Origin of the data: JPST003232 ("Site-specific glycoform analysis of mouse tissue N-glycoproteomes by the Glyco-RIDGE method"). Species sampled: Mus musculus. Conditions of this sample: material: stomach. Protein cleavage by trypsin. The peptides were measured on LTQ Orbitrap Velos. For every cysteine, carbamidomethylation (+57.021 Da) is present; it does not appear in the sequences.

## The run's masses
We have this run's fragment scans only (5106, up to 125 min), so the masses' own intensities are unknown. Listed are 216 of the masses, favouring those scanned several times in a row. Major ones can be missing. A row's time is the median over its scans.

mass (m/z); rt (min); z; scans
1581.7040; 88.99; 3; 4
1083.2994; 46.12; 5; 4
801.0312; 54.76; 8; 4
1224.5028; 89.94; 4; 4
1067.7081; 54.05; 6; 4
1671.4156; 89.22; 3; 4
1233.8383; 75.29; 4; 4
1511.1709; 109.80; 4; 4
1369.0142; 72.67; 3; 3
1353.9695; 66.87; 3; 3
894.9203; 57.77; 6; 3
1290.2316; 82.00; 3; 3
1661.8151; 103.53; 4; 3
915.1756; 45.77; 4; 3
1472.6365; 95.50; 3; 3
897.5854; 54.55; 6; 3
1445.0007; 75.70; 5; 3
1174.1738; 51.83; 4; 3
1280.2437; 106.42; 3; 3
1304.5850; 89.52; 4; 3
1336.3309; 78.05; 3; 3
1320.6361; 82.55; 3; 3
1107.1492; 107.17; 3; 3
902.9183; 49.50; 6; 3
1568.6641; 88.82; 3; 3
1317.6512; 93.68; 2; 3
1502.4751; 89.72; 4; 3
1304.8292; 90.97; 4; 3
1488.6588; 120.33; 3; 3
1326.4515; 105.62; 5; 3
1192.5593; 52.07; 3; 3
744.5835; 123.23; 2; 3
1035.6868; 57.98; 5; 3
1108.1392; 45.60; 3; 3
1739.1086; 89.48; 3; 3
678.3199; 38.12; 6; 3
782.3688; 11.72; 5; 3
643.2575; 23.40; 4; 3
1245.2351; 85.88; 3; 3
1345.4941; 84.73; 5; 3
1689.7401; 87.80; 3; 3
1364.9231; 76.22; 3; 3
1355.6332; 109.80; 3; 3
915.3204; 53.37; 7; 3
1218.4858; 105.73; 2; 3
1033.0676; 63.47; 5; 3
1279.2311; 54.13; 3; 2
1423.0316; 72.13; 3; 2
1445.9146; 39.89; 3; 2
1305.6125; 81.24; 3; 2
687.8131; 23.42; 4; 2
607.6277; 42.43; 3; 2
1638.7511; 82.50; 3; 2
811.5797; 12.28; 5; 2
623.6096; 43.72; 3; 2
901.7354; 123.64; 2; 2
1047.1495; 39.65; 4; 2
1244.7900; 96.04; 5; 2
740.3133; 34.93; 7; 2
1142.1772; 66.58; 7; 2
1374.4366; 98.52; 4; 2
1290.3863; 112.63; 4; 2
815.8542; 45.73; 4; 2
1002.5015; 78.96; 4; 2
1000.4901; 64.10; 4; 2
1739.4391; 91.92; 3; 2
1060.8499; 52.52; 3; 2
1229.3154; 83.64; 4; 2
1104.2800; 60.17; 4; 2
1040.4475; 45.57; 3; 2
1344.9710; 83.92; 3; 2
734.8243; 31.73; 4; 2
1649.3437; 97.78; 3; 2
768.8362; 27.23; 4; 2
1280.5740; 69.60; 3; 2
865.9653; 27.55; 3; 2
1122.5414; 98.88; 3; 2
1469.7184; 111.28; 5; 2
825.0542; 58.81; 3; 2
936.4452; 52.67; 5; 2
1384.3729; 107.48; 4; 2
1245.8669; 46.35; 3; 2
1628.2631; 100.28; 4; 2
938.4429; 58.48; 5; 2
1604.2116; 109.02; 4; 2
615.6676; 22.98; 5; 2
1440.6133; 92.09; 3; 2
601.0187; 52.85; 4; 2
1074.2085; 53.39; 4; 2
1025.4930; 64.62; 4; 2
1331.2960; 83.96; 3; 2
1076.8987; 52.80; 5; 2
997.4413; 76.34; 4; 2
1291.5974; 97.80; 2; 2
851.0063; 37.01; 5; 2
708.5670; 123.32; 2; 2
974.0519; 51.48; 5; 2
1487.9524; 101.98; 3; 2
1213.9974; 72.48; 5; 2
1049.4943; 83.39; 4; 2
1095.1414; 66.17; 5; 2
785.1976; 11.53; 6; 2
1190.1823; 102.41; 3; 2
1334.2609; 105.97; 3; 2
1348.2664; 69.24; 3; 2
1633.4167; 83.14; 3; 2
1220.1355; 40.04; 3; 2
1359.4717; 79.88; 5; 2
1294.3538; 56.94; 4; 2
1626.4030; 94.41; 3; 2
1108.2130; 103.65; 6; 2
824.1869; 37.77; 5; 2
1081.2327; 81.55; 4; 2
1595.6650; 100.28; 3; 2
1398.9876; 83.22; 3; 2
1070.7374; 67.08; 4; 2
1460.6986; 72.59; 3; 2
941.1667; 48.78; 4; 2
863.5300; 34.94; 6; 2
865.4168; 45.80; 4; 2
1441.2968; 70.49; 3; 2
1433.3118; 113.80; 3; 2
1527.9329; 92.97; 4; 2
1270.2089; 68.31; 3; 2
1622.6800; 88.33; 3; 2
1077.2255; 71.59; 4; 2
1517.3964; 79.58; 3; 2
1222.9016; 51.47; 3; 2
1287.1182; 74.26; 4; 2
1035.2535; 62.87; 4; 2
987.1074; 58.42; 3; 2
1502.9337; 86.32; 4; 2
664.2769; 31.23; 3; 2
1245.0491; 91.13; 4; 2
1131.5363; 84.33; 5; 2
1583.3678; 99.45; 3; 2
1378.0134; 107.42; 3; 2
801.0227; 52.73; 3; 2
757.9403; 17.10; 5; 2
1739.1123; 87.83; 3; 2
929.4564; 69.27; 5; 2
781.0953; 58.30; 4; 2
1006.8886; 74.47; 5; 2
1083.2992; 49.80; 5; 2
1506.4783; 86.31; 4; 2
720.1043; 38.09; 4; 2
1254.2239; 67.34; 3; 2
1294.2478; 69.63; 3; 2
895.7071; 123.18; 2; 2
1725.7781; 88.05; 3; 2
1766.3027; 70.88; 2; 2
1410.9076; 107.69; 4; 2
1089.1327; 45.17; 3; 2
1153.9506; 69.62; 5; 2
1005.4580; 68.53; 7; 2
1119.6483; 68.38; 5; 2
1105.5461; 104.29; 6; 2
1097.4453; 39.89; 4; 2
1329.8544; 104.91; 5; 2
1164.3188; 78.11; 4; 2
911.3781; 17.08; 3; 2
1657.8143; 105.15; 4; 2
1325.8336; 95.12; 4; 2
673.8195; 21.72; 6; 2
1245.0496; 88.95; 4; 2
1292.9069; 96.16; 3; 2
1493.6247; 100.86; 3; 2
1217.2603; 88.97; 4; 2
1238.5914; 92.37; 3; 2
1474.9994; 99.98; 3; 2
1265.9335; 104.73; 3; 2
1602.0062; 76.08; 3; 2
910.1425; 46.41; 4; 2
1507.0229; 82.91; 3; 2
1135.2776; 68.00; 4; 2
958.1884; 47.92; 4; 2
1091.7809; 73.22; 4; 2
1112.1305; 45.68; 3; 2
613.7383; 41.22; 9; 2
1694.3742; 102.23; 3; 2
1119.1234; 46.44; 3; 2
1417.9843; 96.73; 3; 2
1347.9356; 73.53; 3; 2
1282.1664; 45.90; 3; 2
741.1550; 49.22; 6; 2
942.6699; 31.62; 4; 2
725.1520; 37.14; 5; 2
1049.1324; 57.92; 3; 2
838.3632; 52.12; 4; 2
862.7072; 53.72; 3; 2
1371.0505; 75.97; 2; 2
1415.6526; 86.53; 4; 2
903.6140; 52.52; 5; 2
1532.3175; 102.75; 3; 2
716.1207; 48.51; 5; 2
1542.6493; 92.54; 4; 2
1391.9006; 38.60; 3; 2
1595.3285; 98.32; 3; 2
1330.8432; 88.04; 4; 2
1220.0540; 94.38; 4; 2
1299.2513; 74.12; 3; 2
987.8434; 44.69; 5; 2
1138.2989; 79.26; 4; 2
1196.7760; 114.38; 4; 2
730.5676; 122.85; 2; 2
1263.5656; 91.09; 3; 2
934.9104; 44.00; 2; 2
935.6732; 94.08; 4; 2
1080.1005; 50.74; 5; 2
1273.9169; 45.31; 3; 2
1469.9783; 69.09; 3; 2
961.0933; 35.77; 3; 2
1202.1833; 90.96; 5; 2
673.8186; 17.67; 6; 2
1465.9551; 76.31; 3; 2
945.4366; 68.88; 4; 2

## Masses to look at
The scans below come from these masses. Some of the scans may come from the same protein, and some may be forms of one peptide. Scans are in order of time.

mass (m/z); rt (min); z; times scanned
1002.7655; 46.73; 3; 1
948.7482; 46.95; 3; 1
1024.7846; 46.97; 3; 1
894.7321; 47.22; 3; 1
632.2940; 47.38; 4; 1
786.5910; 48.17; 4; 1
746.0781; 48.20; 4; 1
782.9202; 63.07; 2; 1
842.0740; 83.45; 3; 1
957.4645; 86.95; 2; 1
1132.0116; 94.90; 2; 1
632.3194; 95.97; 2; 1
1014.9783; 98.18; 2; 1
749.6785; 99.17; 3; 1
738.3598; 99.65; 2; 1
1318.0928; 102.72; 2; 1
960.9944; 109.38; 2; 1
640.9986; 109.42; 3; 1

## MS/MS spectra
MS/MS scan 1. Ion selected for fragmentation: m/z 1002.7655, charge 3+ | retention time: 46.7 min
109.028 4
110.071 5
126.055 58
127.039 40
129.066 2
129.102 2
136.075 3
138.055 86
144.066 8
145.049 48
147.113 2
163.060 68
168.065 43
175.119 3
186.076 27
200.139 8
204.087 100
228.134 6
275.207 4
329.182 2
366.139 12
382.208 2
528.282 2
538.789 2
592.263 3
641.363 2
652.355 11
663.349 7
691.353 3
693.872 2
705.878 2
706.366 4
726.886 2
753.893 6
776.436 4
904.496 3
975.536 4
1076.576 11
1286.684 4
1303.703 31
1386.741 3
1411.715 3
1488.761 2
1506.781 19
Likeliest peptide: N[Glycan:HexNAc2Hex8]ITAQICIDKK (prob. 90%)
From: Collagen alpha-1(VI) chain (Col6a1, Q04857)
Assigned peaks:
129.102  y1-18
138.055  HexNAc fragment
144.066  HexNAc fragment
147.113  y1
168.065  HexNAc-2H2O
186.076  HexNAc-H2O
200.139  a2
204.087  HexNAc
228.134  b2
275.207  y2
329.182  b3
366.139  HexHexNAc
382.208  b4-18
528.282  b5
538.789  y9^2
641.363  b6
652.355  Y0^2
663.349  y5
753.893  Y1^2
776.436  y6
904.496  y7
975.536  y8
1076.576  y9
1303.703  Y0
1506.781  Y1

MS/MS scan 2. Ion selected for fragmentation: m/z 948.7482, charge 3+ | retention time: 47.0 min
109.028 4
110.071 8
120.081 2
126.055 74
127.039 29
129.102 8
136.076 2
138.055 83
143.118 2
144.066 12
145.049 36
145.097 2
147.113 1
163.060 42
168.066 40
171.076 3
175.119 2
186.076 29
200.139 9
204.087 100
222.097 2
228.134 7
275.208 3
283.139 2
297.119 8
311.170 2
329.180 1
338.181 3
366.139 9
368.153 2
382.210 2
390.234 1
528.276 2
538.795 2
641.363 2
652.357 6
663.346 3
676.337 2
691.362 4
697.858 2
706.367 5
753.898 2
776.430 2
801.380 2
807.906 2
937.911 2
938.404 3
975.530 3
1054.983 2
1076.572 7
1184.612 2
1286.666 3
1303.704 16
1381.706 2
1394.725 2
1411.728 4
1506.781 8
Likeliest peptide: N[Glycan:HexNAc2Hex7]ITAQICIDKK (prob. 90%)
From: Collagen alpha-1(VI) chain (Col6a1, Q04857)
Assigned peaks:
129.102  y1-18
138.055  HexNAc fragment
144.066  HexNAc fragment
147.113  y1
168.066  HexNAc-2H2O
186.076  HexNAc-H2O
200.139  a2
204.087  HexNAc
228.134  b2
275.208  y2
311.170  b3-18
329.180  b3
366.139  HexHexNAc
382.210  b4-18
390.234  y3
528.276  b5
538.795  y9^2
641.363  b6
652.357  Y0^2
663.346  y5
753.898  Y1^2
776.430  y6
801.380  b7
975.530  y8
1076.572  y9
1303.704  Y0
1506.781  Y1

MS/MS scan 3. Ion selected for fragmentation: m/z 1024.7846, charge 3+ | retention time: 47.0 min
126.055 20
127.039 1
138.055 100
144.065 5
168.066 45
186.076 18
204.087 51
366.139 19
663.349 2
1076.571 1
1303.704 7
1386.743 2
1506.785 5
Likeliest peptide: NITAQICIDKK plus an N-glycan near 1769 Da; its composition is open (prob. 90%)
From: Collagen alpha-1(VI) chain (Col6a1, Q04857)
Assigned peaks:
138.055  HexNAc fragment
144.065  HexNAc fragment
168.066  HexNAc-2H2O
186.076  HexNAc-H2O
204.087  HexNAc
366.139  HexHexNAc
663.349  y5
1076.571  y9
1303.704  Y0
1506.785  Y1

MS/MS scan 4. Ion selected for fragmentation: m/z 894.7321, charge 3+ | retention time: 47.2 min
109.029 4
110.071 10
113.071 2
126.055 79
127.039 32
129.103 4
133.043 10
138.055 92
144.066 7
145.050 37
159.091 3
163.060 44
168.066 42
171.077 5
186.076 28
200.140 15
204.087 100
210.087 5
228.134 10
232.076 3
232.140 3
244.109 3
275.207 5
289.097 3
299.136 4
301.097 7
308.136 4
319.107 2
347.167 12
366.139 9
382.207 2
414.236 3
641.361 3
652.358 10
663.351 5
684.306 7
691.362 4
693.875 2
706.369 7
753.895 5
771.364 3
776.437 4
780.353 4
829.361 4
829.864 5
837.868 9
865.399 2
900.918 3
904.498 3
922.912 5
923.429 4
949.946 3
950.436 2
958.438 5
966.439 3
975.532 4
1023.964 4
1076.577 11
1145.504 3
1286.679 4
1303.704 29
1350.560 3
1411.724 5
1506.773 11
Likeliest peptide: N[Glycan:HexNAc2Hex6]ITAQICIDKK (prob. 90%)
From: Collagen alpha-1(VI) chain (Col6a1, Q04857)
Assigned peaks:
129.103  y1-18
133.043  immonium C(cam)
138.055  HexNAc fragment
144.066  HexNAc fragment
168.066  HexNAc-2H2O
186.076  HexNAc-H2O
200.140  a2
204.087  HexNAc
228.134  b2
275.207  y2
366.139  HexHexNAc
382.207  b4-18
414.236  internal ITAQ
641.361  b6
652.358  Y0^2
663.351  y5
753.895  Y1^2
776.437  y6
904.498  y7
975.532  y8
1076.577  y9
1303.704  Y0
1506.773  Y1

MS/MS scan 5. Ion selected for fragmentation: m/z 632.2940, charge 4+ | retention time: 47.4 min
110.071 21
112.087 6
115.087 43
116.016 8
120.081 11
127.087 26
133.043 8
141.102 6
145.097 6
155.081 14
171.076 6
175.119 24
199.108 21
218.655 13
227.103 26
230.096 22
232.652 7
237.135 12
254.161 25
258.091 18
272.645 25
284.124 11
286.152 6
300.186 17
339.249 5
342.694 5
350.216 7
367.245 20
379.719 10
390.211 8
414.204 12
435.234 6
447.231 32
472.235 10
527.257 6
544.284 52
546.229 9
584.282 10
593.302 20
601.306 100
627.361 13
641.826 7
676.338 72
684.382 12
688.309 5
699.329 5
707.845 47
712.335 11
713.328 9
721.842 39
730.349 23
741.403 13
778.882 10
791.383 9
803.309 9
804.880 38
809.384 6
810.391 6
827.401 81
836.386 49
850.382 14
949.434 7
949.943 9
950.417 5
Likeliest peptide: PRLPYGGQCRPCPCPEGPGSQR (prob. 99%)
From: Laminin subunit beta-2 (Lamb2, Q61292)
Assigned peaks:
112.087  immonium R-17
127.087  internal GP-28
133.043  immonium C(cam)
155.081  internal GP
175.119  y1
199.108  internal PE-28
227.103  internal PE
230.096  internal PC-28
232.652  b4^2
237.135  b2-17
254.161  b2
258.091  internal PC
272.645  y5^2
284.124  internal PEG
286.152  y2-17
339.249  a3
342.694  b6^2
350.216  b3-17
367.245  b3
390.211  y3
414.204  y8^2
435.234  b8^2
447.231  y4
527.257  y5-17
544.284  y5
584.282  y6-17
593.302  b10^2
601.306  y6
627.361  b5
641.826  b11^2
684.382  b6
712.335  y7-18
721.842  b12^2
730.349  y7
741.403  b7
809.384  y8-18
827.401  y8
850.382  b14^2

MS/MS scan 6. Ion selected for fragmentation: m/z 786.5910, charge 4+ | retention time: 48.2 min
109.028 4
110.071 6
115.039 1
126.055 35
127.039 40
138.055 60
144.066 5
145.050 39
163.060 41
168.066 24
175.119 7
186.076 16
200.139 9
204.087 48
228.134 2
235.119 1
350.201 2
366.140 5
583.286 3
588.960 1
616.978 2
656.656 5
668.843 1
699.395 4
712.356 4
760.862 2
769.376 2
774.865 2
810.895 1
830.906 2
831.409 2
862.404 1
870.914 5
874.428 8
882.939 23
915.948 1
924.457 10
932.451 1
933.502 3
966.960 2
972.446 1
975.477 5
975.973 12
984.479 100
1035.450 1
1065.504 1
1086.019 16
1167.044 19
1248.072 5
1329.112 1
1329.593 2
Likeliest peptide: NIN[Glycan:HexNAc2Hex6]SSCRPHPGAWLR (prob. 90%)
From: GDH/6PGL endoplasmic bifunctional protein (H6pd, Q8CFX1)
Assigned peaks:
110.071  immonium H
138.055  HexNAc fragment
144.066  HexNAc fragment
168.066  HexNAc-2H2O
175.119  y1
186.076  HexNAc-H2O
200.139  a2
204.087  HexNAc
228.134  b2
235.119  internal PH
350.201  y6^2
366.140  HexHexNAc
588.960  Y0^3
656.656  Y1^3
668.843  y11^2
699.395  y6
712.356  y12^2
760.862  y13-17^2
769.376  y13^2
882.939  Y0^2
933.502  y8
984.479  Y1^2
1086.019  Y2^2
1167.044  Y3^2
1248.072  Y4^2

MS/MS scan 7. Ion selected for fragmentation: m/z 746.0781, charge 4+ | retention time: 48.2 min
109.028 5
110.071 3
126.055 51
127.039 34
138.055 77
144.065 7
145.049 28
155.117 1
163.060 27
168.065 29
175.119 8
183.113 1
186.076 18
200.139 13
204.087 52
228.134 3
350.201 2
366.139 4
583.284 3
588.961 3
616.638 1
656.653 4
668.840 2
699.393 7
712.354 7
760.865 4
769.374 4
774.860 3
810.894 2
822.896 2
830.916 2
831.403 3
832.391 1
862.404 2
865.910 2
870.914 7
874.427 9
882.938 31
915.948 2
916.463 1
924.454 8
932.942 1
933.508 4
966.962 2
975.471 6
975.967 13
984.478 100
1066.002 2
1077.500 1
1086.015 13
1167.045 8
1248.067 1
Likeliest peptide: NIN[Glycan:HexNAc2Hex5]SSCRPHPGAWLR (prob. 90%)
From: GDH/6PGL endoplasmic bifunctional protein (H6pd, Q8CFX1)
Assigned peaks:
110.071  immonium H
138.055  HexNAc fragment
144.065  HexNAc fragment
168.065  HexNAc-2H2O
175.119  y1
186.076  HexNAc-H2O
200.139  a2
204.087  HexNAc
228.134  b2
350.201  y6^2
366.139  HexHexNAc
588.961  Y0^3
656.653  Y1^3
668.840  y11^2
699.393  y6
712.354  y12^2
760.865  y13-17^2
769.374  y13^2
832.391  Y4^3
882.938  Y0^2
933.508  y8
984.478  Y1^2
1086.015  Y2^2
1167.045  Y3^2
1248.067  Y4^2

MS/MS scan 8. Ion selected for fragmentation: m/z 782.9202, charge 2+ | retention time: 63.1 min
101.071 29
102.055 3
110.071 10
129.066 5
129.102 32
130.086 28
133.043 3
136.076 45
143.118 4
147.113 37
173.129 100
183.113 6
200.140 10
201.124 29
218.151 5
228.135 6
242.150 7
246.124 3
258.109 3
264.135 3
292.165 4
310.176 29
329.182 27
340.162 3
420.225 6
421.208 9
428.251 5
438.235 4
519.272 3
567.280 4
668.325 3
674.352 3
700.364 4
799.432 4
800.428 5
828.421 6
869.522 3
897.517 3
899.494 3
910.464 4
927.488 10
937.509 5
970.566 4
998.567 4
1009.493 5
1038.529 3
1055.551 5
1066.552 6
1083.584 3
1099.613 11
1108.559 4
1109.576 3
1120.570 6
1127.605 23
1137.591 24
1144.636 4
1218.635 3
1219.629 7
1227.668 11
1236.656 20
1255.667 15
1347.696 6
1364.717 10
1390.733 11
Likeliest peptide: SLQVAERLTEQYK (prob. 99%)
From: Clusterin (Clu, Q06890)
Assigned peaks:
101.071  immonium Q
102.055  immonium E
129.102  y1-18
130.086  y1-17
136.076  immonium Y
147.113  y1
173.129  a2
183.113  b2-18
200.140  internal QV-28
201.124  b2
228.135  internal QV
242.150  internal LQ
258.109  internal EQ
292.165  y2-18
310.176  y2
329.182  b3
420.225  y3-18
421.208  y3-17
428.251  b4
438.235  y3
567.280  y4
668.325  y5
674.352  y11-17^2
869.522  a8
897.517  b8
937.509  y7
970.566  a9
998.567  b9
1066.552  y8
1099.613  a10
1120.570  y9-17
1127.605  b10
1137.591  y9
1219.629  y10-17
1227.668  a11
1236.656  y10
1255.667  b11
1347.696  y11-17
1364.717  y11

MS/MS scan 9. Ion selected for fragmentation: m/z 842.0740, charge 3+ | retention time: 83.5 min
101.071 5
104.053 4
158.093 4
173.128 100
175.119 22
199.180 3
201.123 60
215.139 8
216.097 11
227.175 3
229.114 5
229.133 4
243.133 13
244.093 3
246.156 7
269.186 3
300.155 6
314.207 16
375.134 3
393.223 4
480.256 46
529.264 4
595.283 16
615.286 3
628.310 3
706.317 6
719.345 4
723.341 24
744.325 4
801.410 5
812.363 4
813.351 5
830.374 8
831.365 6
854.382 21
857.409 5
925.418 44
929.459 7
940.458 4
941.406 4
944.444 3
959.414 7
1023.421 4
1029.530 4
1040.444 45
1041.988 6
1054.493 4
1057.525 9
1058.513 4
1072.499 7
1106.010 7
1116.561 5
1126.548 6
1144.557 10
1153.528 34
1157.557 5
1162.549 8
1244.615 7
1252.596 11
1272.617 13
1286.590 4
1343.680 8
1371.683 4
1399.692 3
Likeliest peptide: SLLESDRQQSQVLDAMQDSFAR (prob. 99%)
From: Clusterin (Clu, Q06890)
Assigned peaks:
101.071  immonium Q
104.053  immonium M
158.093  y1-17
173.128  a2
175.119  y1
199.180  internal LL-28
201.123  b2
215.139  internal LE-28
216.097  internal QS
227.175  internal LL
243.133  internal LE
244.093  internal QD
246.156  y2
300.155  internal LDA
314.207  b3
375.134  internal MQD
393.223  y3
480.256  y4
529.264  b9^2
595.283  y5
706.317  y6-17
723.341  y6
801.410  b7
854.382  y7
925.418  y8
929.459  b8
940.458  y16^2
1023.421  y9-17
1029.530  a9
1040.444  y9
1057.525  b9
1106.010  y19^2
1116.561  a10
1126.548  b10-18
1144.557  b10
1153.528  y10
1162.549  y20^2
1244.615  a11
1252.596  y11
1272.617  b11
1343.680  a12
1371.683  b12

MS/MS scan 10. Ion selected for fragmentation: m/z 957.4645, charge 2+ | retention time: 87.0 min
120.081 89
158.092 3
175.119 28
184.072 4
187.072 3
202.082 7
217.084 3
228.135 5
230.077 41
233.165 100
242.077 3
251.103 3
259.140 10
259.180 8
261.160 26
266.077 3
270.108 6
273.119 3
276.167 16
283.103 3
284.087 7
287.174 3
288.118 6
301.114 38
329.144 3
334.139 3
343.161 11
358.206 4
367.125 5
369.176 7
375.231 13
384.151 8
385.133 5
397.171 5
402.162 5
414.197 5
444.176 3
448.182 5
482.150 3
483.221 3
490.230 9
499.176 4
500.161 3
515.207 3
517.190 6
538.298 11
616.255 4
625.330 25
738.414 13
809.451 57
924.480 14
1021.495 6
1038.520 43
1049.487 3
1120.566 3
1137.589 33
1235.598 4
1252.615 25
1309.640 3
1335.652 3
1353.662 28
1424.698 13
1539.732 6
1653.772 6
Likeliest peptide: FINDATDVNDALSYVTR (prob. 99%)
From: Collagen alpha-1(VI) chain (Col6a1, Q04857)
Assigned peaks:
120.081  immonium F
158.092  y1-17
175.119  y1
187.072  internal DA
202.082  internal ND-28
228.135  internal IN
230.077  internal ND
233.165  a2
251.103  internal SY
259.140  y2-17
261.160  b2
270.108  internal DAT-18
276.167  y2
288.118  internal DAT
301.114  internal NDA
329.144  internal DVN
343.161  internal IND
358.206  y3-17
375.231  y3
402.162  internal NDAT
414.197  internal INDA
490.230  b4
538.298  y4
625.330  y5
738.414  y6
809.451  y7
924.480  y8
1021.495  y9-17
1038.520  y9
1120.566  y10-17
1137.589  y10
1235.598  y11-17
1252.615  y11
1335.652  y12-18
1353.662  y12
1424.698  y13
1539.732  y14
1653.772  y15

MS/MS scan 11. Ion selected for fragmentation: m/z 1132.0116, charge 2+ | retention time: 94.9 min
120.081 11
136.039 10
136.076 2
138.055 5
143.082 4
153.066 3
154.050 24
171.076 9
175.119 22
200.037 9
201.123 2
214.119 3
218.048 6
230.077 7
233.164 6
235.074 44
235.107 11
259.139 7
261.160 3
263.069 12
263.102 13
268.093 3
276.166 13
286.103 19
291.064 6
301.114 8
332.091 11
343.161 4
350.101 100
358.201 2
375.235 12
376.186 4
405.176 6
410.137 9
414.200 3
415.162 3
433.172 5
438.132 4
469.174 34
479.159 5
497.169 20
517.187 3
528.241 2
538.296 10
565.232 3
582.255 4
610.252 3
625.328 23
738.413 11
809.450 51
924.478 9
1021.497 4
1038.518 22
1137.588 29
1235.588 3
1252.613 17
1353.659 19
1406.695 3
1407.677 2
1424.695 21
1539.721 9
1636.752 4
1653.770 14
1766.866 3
Relative to scan 10, the neutral mass is about 349.09 Da heavier. Recurring here: scan 10's y8, y9, y10, y11, y12, y13, y14 and y15. Moved by the same mass: scan 10's b2 to 610.252 (b5 here).
Likeliest peptide: SM[Oxidation]DFINDATDVNDALSYVTR (prob. 99%)
From: Collagen alpha-1(VI) chain (Col6a1, Q04857)
Assigned peaks:
120.081  immonium F
136.076  immonium Y
171.076  b2-64
175.119  y1
201.123  internal LS
214.119  internal VN
230.077  internal ND
233.164  internal FI-28
235.074  b2
235.107  internal DF-28
259.139  y2-17
261.160  internal FI
263.069  internal M[Oxidation]D
263.102  internal DF
276.166  y2
286.103  b3-64
301.114  internal NDA
332.091  b3-18
343.161  internal IND
350.101  b3
375.235  y3
376.186  internal DFI
410.137  internal M[Oxidation]DF
414.200  internal INDA
433.172  b4-64
469.174  a4
479.159  b4-18
497.169  b4
538.296  y4
582.255  a5
610.252  b5
625.328  y5
738.413  y6
809.450  y7
924.478  y8
1021.497  y9-17
1038.518  y9
1137.588  y10
1235.588  y11-17
1252.613  y11
1353.659  y12
1406.695  y13-18
1407.677  y13-17
1424.695  y13
1539.721  y14
1636.752  y15-17
1653.770  y15
1766.866  y16

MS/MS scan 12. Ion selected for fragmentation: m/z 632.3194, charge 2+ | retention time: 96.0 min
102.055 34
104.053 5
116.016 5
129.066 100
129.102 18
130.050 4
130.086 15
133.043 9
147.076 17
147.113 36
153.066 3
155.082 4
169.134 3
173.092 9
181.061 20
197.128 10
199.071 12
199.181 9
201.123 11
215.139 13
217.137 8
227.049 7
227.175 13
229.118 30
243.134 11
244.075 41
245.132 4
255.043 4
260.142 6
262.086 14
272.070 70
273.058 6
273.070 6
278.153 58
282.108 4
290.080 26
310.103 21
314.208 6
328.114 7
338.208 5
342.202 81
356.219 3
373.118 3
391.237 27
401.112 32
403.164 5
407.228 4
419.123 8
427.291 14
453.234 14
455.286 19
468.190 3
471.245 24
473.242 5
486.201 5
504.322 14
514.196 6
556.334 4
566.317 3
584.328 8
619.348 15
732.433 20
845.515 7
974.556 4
Likeliest peptide: ECEILDIIMK (prob. 99%)
From: Collagen alpha-1(VI) chain (Col6a1, Q04857)
Assigned peaks:
102.055  a1
104.053  immonium M
129.102  y1-18
130.086  y1-17
133.043  immonium C(cam)
147.113  y1
260.142  y2-18
262.086  a2
272.070  b2-18
278.153  y2
290.080  b2
338.208  internal EIL-18
342.202  internal ILD
356.219  internal EIL
391.237  y3
401.112  b3-18
403.164  internal CEI
419.123  b3
455.286  internal ILDI
471.245  internal EILD
473.242  internal DIIM
504.322  y4
514.196  b4-18
619.348  y5
732.433  y6
845.515  y7
974.556  y8

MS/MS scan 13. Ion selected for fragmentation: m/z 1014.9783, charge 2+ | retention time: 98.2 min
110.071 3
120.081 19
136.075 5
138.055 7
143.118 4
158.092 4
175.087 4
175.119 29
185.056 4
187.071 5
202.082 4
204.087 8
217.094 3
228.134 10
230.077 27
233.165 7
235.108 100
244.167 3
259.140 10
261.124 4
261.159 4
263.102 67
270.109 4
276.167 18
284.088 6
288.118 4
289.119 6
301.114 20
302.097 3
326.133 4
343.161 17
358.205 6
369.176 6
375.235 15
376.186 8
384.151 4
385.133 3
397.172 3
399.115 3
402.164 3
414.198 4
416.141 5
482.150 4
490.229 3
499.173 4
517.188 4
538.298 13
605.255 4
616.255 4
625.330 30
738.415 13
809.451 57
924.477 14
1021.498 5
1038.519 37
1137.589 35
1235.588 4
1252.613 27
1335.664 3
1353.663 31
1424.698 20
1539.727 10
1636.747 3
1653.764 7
Relative to scan 10, the neutral mass is about 115.03 Da heavier. The peaks in common include scan 10's y8, y9, y10, y11, y12, y13, y14 and y15. Moved by the same mass: that scan's b2 to 376.186 (b3 here), b4 to 605.255 (b5 here).
Likeliest peptide: DFINDATDVNDALSYVTR (prob. 99%)
From: Collagen alpha-1(VI) chain (Col6a1, Q04857)
Assigned peaks:
120.081  immonium F
136.075  immonium Y
158.092  y1-17
175.119  y1
187.071  internal DA
202.082  internal ND-28
228.134  internal IN
230.077  internal ND
233.165  internal FI-28
235.108  a2
259.140  y2-17
261.159  internal FI
263.102  b2
270.109  internal DAT-18
276.167  y2
288.118  internal DAT
301.114  internal NDA
343.161  internal IND
358.205  y3-17
375.235  y3
376.186  b3
402.164  internal NDAT
414.198  internal INDA
490.229  b4
538.298  y4
605.255  b5
625.330  y5
738.415  y6
809.451  y7
924.477  y8
1021.498  y9-17
1038.519  y9
1137.589  y10
1235.588  y11-17
1252.613  y11
1335.664  y12-18
1353.663  y12
1424.698  y13
1539.727  y14
1636.747  y15-17
1653.764  y15

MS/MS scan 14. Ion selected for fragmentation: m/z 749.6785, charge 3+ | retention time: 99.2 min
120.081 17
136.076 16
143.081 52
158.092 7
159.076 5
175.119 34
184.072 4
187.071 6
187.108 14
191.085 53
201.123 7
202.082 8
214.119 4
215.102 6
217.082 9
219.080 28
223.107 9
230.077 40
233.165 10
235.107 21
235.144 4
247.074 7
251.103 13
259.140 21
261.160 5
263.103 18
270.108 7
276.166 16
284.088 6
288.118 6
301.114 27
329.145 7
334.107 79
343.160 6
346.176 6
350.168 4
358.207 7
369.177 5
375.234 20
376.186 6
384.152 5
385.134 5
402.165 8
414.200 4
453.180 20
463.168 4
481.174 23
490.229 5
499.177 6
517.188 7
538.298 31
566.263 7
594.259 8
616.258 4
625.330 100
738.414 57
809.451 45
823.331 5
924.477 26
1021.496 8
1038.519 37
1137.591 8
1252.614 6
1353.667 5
Against scan 11, the neutral mass is about 15.99 Da lighter. Recurring here: that scan's y5, y6, y7, y8, y9, y10, y11 and y12. Shifted by that mass: scan 11's b2 to 219.080, b3 to 334.107, b4 to 481.174, b5 to 594.259.
Likeliest peptide: SMDFINDATDVNDALSYVTR (prob. 99%)
From: Collagen alpha-1(VI) chain (Col6a1, Q04857)
Assigned peaks:
120.081  immonium F
136.076  immonium Y
158.092  y1-17
159.076  internal DA-28
175.119  y1
187.071  internal DA
187.108  internal DV-28
191.085  a2
201.123  internal LS
202.082  internal ND-28
214.119  internal VN
215.102  internal DV
217.082  internal TD
219.080  b2
223.107  internal SY-28
230.077  internal ND
233.165  internal FI-28
235.107  internal DF-28
247.074  internal MD
251.103  internal SY
259.140  y2-17
261.160  internal FI
263.103  internal DF
270.108  internal DAT-18
276.166  y2
288.118  internal DAT
301.114  internal NDA
329.145  internal DVN
334.107  b3
343.160  internal IND
350.168  internal SYV
358.207  y3-17
375.234  y3
376.186  internal DFI
402.165  internal NDAT
414.200  internal INDA
453.180  a4
463.168  b4-18
481.174  b4
490.229  internal DFIN
538.298  y4
566.263  a5
594.259  b5
625.330  y5
738.414  y6
809.451  y7
823.331  b7
924.477  y8
1021.496  y9-17
1038.519  y9
1137.591  y10
1252.614  y11
1353.667  y12

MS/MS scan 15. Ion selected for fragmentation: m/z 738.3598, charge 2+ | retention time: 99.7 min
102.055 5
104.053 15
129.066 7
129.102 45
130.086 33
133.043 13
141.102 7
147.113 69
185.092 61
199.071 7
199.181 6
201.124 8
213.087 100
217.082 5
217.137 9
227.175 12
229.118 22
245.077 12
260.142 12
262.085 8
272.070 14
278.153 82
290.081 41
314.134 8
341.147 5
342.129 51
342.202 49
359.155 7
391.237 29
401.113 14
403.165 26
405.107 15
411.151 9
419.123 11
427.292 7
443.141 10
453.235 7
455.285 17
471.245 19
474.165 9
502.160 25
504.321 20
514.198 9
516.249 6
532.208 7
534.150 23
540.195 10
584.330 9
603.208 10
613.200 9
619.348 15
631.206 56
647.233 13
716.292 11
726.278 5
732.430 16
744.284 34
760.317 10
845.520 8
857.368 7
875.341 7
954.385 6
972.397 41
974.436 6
Against scan 12, the neutral mass is about 212.08 Da heavier. Recurring here: scan 12's y1, y2, y3, y4, y5, y6 and y7. Moved by the same mass: scan 12's b2 to 502.160 (b4 here), b3 to 631.206 (b5 here).
Likeliest peptide: PDECEILDIIMK (prob. 99%)
From: Collagen alpha-1(VI) chain (Col6a1, Q04857)
Assigned peaks:
102.055  immonium E
104.053  immonium M
129.102  y1-18
130.086  y1-17
133.043  immonium C(cam)
147.113  y1
185.092  a2
199.181  internal IL-28
201.124  internal LD-28
213.087  b2
217.082  internal DE-28
227.175  internal IL
229.118  internal LD
245.077  internal DE
260.142  y2-18
262.085  internal EC-28
272.070  internal EC-18
278.153  y2
290.081  internal EC
314.134  a3
342.129  b3
342.202  internal ILD
391.237  y3
401.113  internal ECE-18
403.165  internal CEI
405.107  internal DEC
419.123  internal ECE
455.285  internal ILDI
471.245  internal EILD
474.165  a4
502.160  b4
504.321  y4
516.249  internal CEIL
532.208  internal ECEI
534.150  internal DECE
603.208  a5
619.348  y5
631.206  b5
716.292  a6
726.278  b6-18
732.430  y6
744.284  b6
845.520  y7
857.368  b7
954.385  b8-18
972.397  b8

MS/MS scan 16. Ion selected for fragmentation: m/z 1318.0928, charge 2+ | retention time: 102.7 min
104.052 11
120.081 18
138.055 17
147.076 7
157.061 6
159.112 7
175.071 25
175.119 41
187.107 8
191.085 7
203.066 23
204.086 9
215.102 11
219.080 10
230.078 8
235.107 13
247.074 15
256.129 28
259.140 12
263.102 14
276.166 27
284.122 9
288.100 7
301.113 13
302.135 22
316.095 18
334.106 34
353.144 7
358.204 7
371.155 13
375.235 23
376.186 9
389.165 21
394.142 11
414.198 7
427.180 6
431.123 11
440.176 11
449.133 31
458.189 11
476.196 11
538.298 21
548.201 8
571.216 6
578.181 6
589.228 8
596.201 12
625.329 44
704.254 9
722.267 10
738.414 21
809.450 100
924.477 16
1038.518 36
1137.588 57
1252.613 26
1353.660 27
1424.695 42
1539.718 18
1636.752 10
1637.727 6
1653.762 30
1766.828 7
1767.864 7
Relative to scan 14, this peptide measures about 388.16 Da heavier. Recurring here: that scan's y5, y6, y7, y8, y9, y10, y11 and y12. Shifted by that mass: that scan's b3 to 722.267 (b7 here).
Likeliest peptide: SSVDSMDFINDATDVNDALSYVTR (prob. 99%)
From: Collagen alpha-1(VI) chain (Col6a1, Q04857)
Assigned peaks:
104.052  immonium M
120.081  immonium F
147.076  a2
157.061  b2-18
159.112  internal SV-28
175.071  b2
175.119  y1
187.107  internal SV
191.085  internal SM-28
203.066  internal DS
215.102  internal VD
219.080  internal SM
230.078  internal ND
235.107  internal DF-28
247.074  internal MD
256.129  b3-18
259.140  y2-17
263.102  internal DF
276.166  y2
284.122  internal SVD-18
301.113  internal NDA
302.135  internal SVD
316.095  internal DSM-18
334.106  internal DSM
358.204  y3-17
371.155  b4-18
375.235  y3
376.186  internal DFI
389.165  b4
394.142  internal MDF
414.198  internal INDA
449.133  internal DSMD
458.189  b5-18
476.196  b5
538.298  y4
589.228  b6-18
625.329  y5
704.254  b7-18
722.267  b7
738.414  y6
809.450  y7
924.477  y8
1038.518  y9
1137.588  y10
1252.613  y11
1353.660  y12
1424.695  y13
1539.718  y14
1636.752  y15-17
1653.762  y15

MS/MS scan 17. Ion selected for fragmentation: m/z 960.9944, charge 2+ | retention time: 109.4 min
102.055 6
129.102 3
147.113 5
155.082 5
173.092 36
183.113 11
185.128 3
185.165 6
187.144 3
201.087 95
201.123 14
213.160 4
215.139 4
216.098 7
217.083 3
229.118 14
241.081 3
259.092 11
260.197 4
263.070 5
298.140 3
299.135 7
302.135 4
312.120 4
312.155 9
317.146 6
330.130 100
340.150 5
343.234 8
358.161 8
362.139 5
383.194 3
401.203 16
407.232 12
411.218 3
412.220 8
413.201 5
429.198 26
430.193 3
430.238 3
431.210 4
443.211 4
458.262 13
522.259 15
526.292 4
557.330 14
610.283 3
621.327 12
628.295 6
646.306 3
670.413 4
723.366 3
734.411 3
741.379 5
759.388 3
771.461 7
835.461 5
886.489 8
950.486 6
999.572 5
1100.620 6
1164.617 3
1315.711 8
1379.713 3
Likeliest peptide: AEEVISQTIDTIVDM[Oxidation]IK (prob. 99%)
From: Collagen alpha-1(VI) chain (Col6a1, Q04857)
Assigned peaks:
102.055  immonium E
129.102  y1-18
147.113  y1
173.092  a2
183.113  internal IS-18
185.165  internal VI-28
187.144  internal TI-28
201.087  b2
201.123  internal IS
213.160  internal VI
215.139  internal TI
216.098  internal SQ
217.083  internal DT
229.118  internal EV
241.081  internal EE-18
259.092  internal EE
260.197  y2
263.070  internal DM[Oxidation]
299.135  internal SQT-18
302.135  a3
312.120  b3-18
317.146  internal SQT
330.130  b3
340.150  internal EEV-18
343.234  y3-64
358.161  internal EEV
362.139  internal VDM[Oxidation]
401.203  a4
407.232  y3
429.198  b4
458.262  y4-64
522.259  y4
557.330  y5-64
621.327  y5
670.413  y6-64
734.411  y6
771.461  y7-64
835.461  y7
886.489  y8-64
950.486  y8
999.572  y9-64
1100.620  y10-64
1164.617  y10
1315.711  y12-64
1379.713  y12

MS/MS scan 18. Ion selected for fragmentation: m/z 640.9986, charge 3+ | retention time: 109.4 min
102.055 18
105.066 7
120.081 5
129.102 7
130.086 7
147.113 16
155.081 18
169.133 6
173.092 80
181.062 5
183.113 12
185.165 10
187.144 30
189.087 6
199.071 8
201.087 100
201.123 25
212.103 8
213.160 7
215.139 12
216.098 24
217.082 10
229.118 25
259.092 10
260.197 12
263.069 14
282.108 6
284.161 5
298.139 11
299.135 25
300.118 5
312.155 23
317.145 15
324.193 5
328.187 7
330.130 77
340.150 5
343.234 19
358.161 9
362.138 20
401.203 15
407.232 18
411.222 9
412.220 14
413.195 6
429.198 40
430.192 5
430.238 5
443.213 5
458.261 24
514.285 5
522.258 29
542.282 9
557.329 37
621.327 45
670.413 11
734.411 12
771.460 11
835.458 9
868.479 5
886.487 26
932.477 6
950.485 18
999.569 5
Same neutral mass as scan 17, at another charge and at about the same time. Shared peaks include that scan's y1, y2, y3, y4, y5, y6, y7 and y8.
Likeliest peptide: AEEVISQTIDTIVDM[Oxidation]IK (prob. 99%)
From: Collagen alpha-1(VI) chain (Col6a1, Q04857)
Assigned peaks:
102.055  immonium E
129.102  y1-18
130.086  y1-17
147.113  y1
173.092  a2
183.113  internal IS-18
185.165  internal VI-28
187.144  internal TI-28
189.087  internal DT-28
199.071  internal DT-18
201.087  b2
201.123  internal IS
213.160  internal VI
215.139  internal TI
216.098  internal SQ
217.082  internal DT
229.118  internal EV
259.092  internal EE
260.197  y2
263.069  internal DM[Oxidation]
299.135  internal SQT-18
317.145  internal SQT
328.187  internal IVD
330.130  b3
340.150  internal EEV-18
343.234  y3-64
358.161  internal EEV
362.138  internal VDM[Oxidation]
401.203  a4
407.232  y3
429.198  b4
458.261  y4-64
514.285  a5
522.258  y4
542.282  b5
557.329  y5-64
621.327  y5
670.413  y6-64
734.411  y6
771.460  y7-64
835.458  y7
886.487  y8-64
932.477  y8-18
950.485  y8
999.569  y9-64

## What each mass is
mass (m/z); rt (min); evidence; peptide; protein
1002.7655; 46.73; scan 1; N[Glycan:HexNAc2Hex8]ITAQICIDKK; Col6a1
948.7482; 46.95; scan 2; N[Glycan:HexNAc2Hex7]ITAQICIDKK; Col6a1
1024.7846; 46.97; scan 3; NITAQICIDKK with an N-glycan of about 1769 Da, composition not settled; Col6a1
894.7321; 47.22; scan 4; N[Glycan:HexNAc2Hex6]ITAQICIDKK; Col6a1
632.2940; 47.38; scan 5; PRLPYGGQCRPCPCPEGPGSQR; Lamb2
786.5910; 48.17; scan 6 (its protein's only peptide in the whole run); NIN[Glycan:HexNAc2Hex6]SSCRPHPGAWLR; H6pd (rests on one peptide)
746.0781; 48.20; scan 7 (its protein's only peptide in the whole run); NIN[Glycan:HexNAc2Hex5]SSCRPHPGAWLR; H6pd (rests on one peptide)
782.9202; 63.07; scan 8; SLQVAERLTEQYK; Clu
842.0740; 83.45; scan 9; SLLESDRQQSQVLDAMQDSFAR; Clu
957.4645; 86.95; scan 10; FINDATDVNDALSYVTR; Col6a1
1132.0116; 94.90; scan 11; SM[Oxidation]DFINDATDVNDALSYVTR; Col6a1
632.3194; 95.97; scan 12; ECEILDIIMK; Col6a1
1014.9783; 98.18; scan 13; DFINDATDVNDALSYVTR; Col6a1
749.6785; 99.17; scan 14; SMDFINDATDVNDALSYVTR; Col6a1
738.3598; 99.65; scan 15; PDECEILDIIMK; Col6a1
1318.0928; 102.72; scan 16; SSVDSMDFINDATDVNDALSYVTR; Col6a1
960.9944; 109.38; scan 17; AEEVISQTIDTIVDM[Oxidation]IK; Col6a1
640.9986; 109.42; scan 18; AEEVISQTIDTIVDM[Oxidation]IK; Col6a1

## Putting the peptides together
- Scans 1, 2, 3, 4, 10, 11, 12, 13, 14, 15, 16, 17 and 18: 8 peptides of Collagen alpha-1(VI) chain (Col6a1, Q04857). These scans cover residues 223-239, 590-601, 801-811 and 899-922 of its 1025 residues.
- Scans 8 and 9: 2 peptides of Clusterin (Clu, Q06890). These scans cover residues 160-181 and 329-341 of its 448 residues.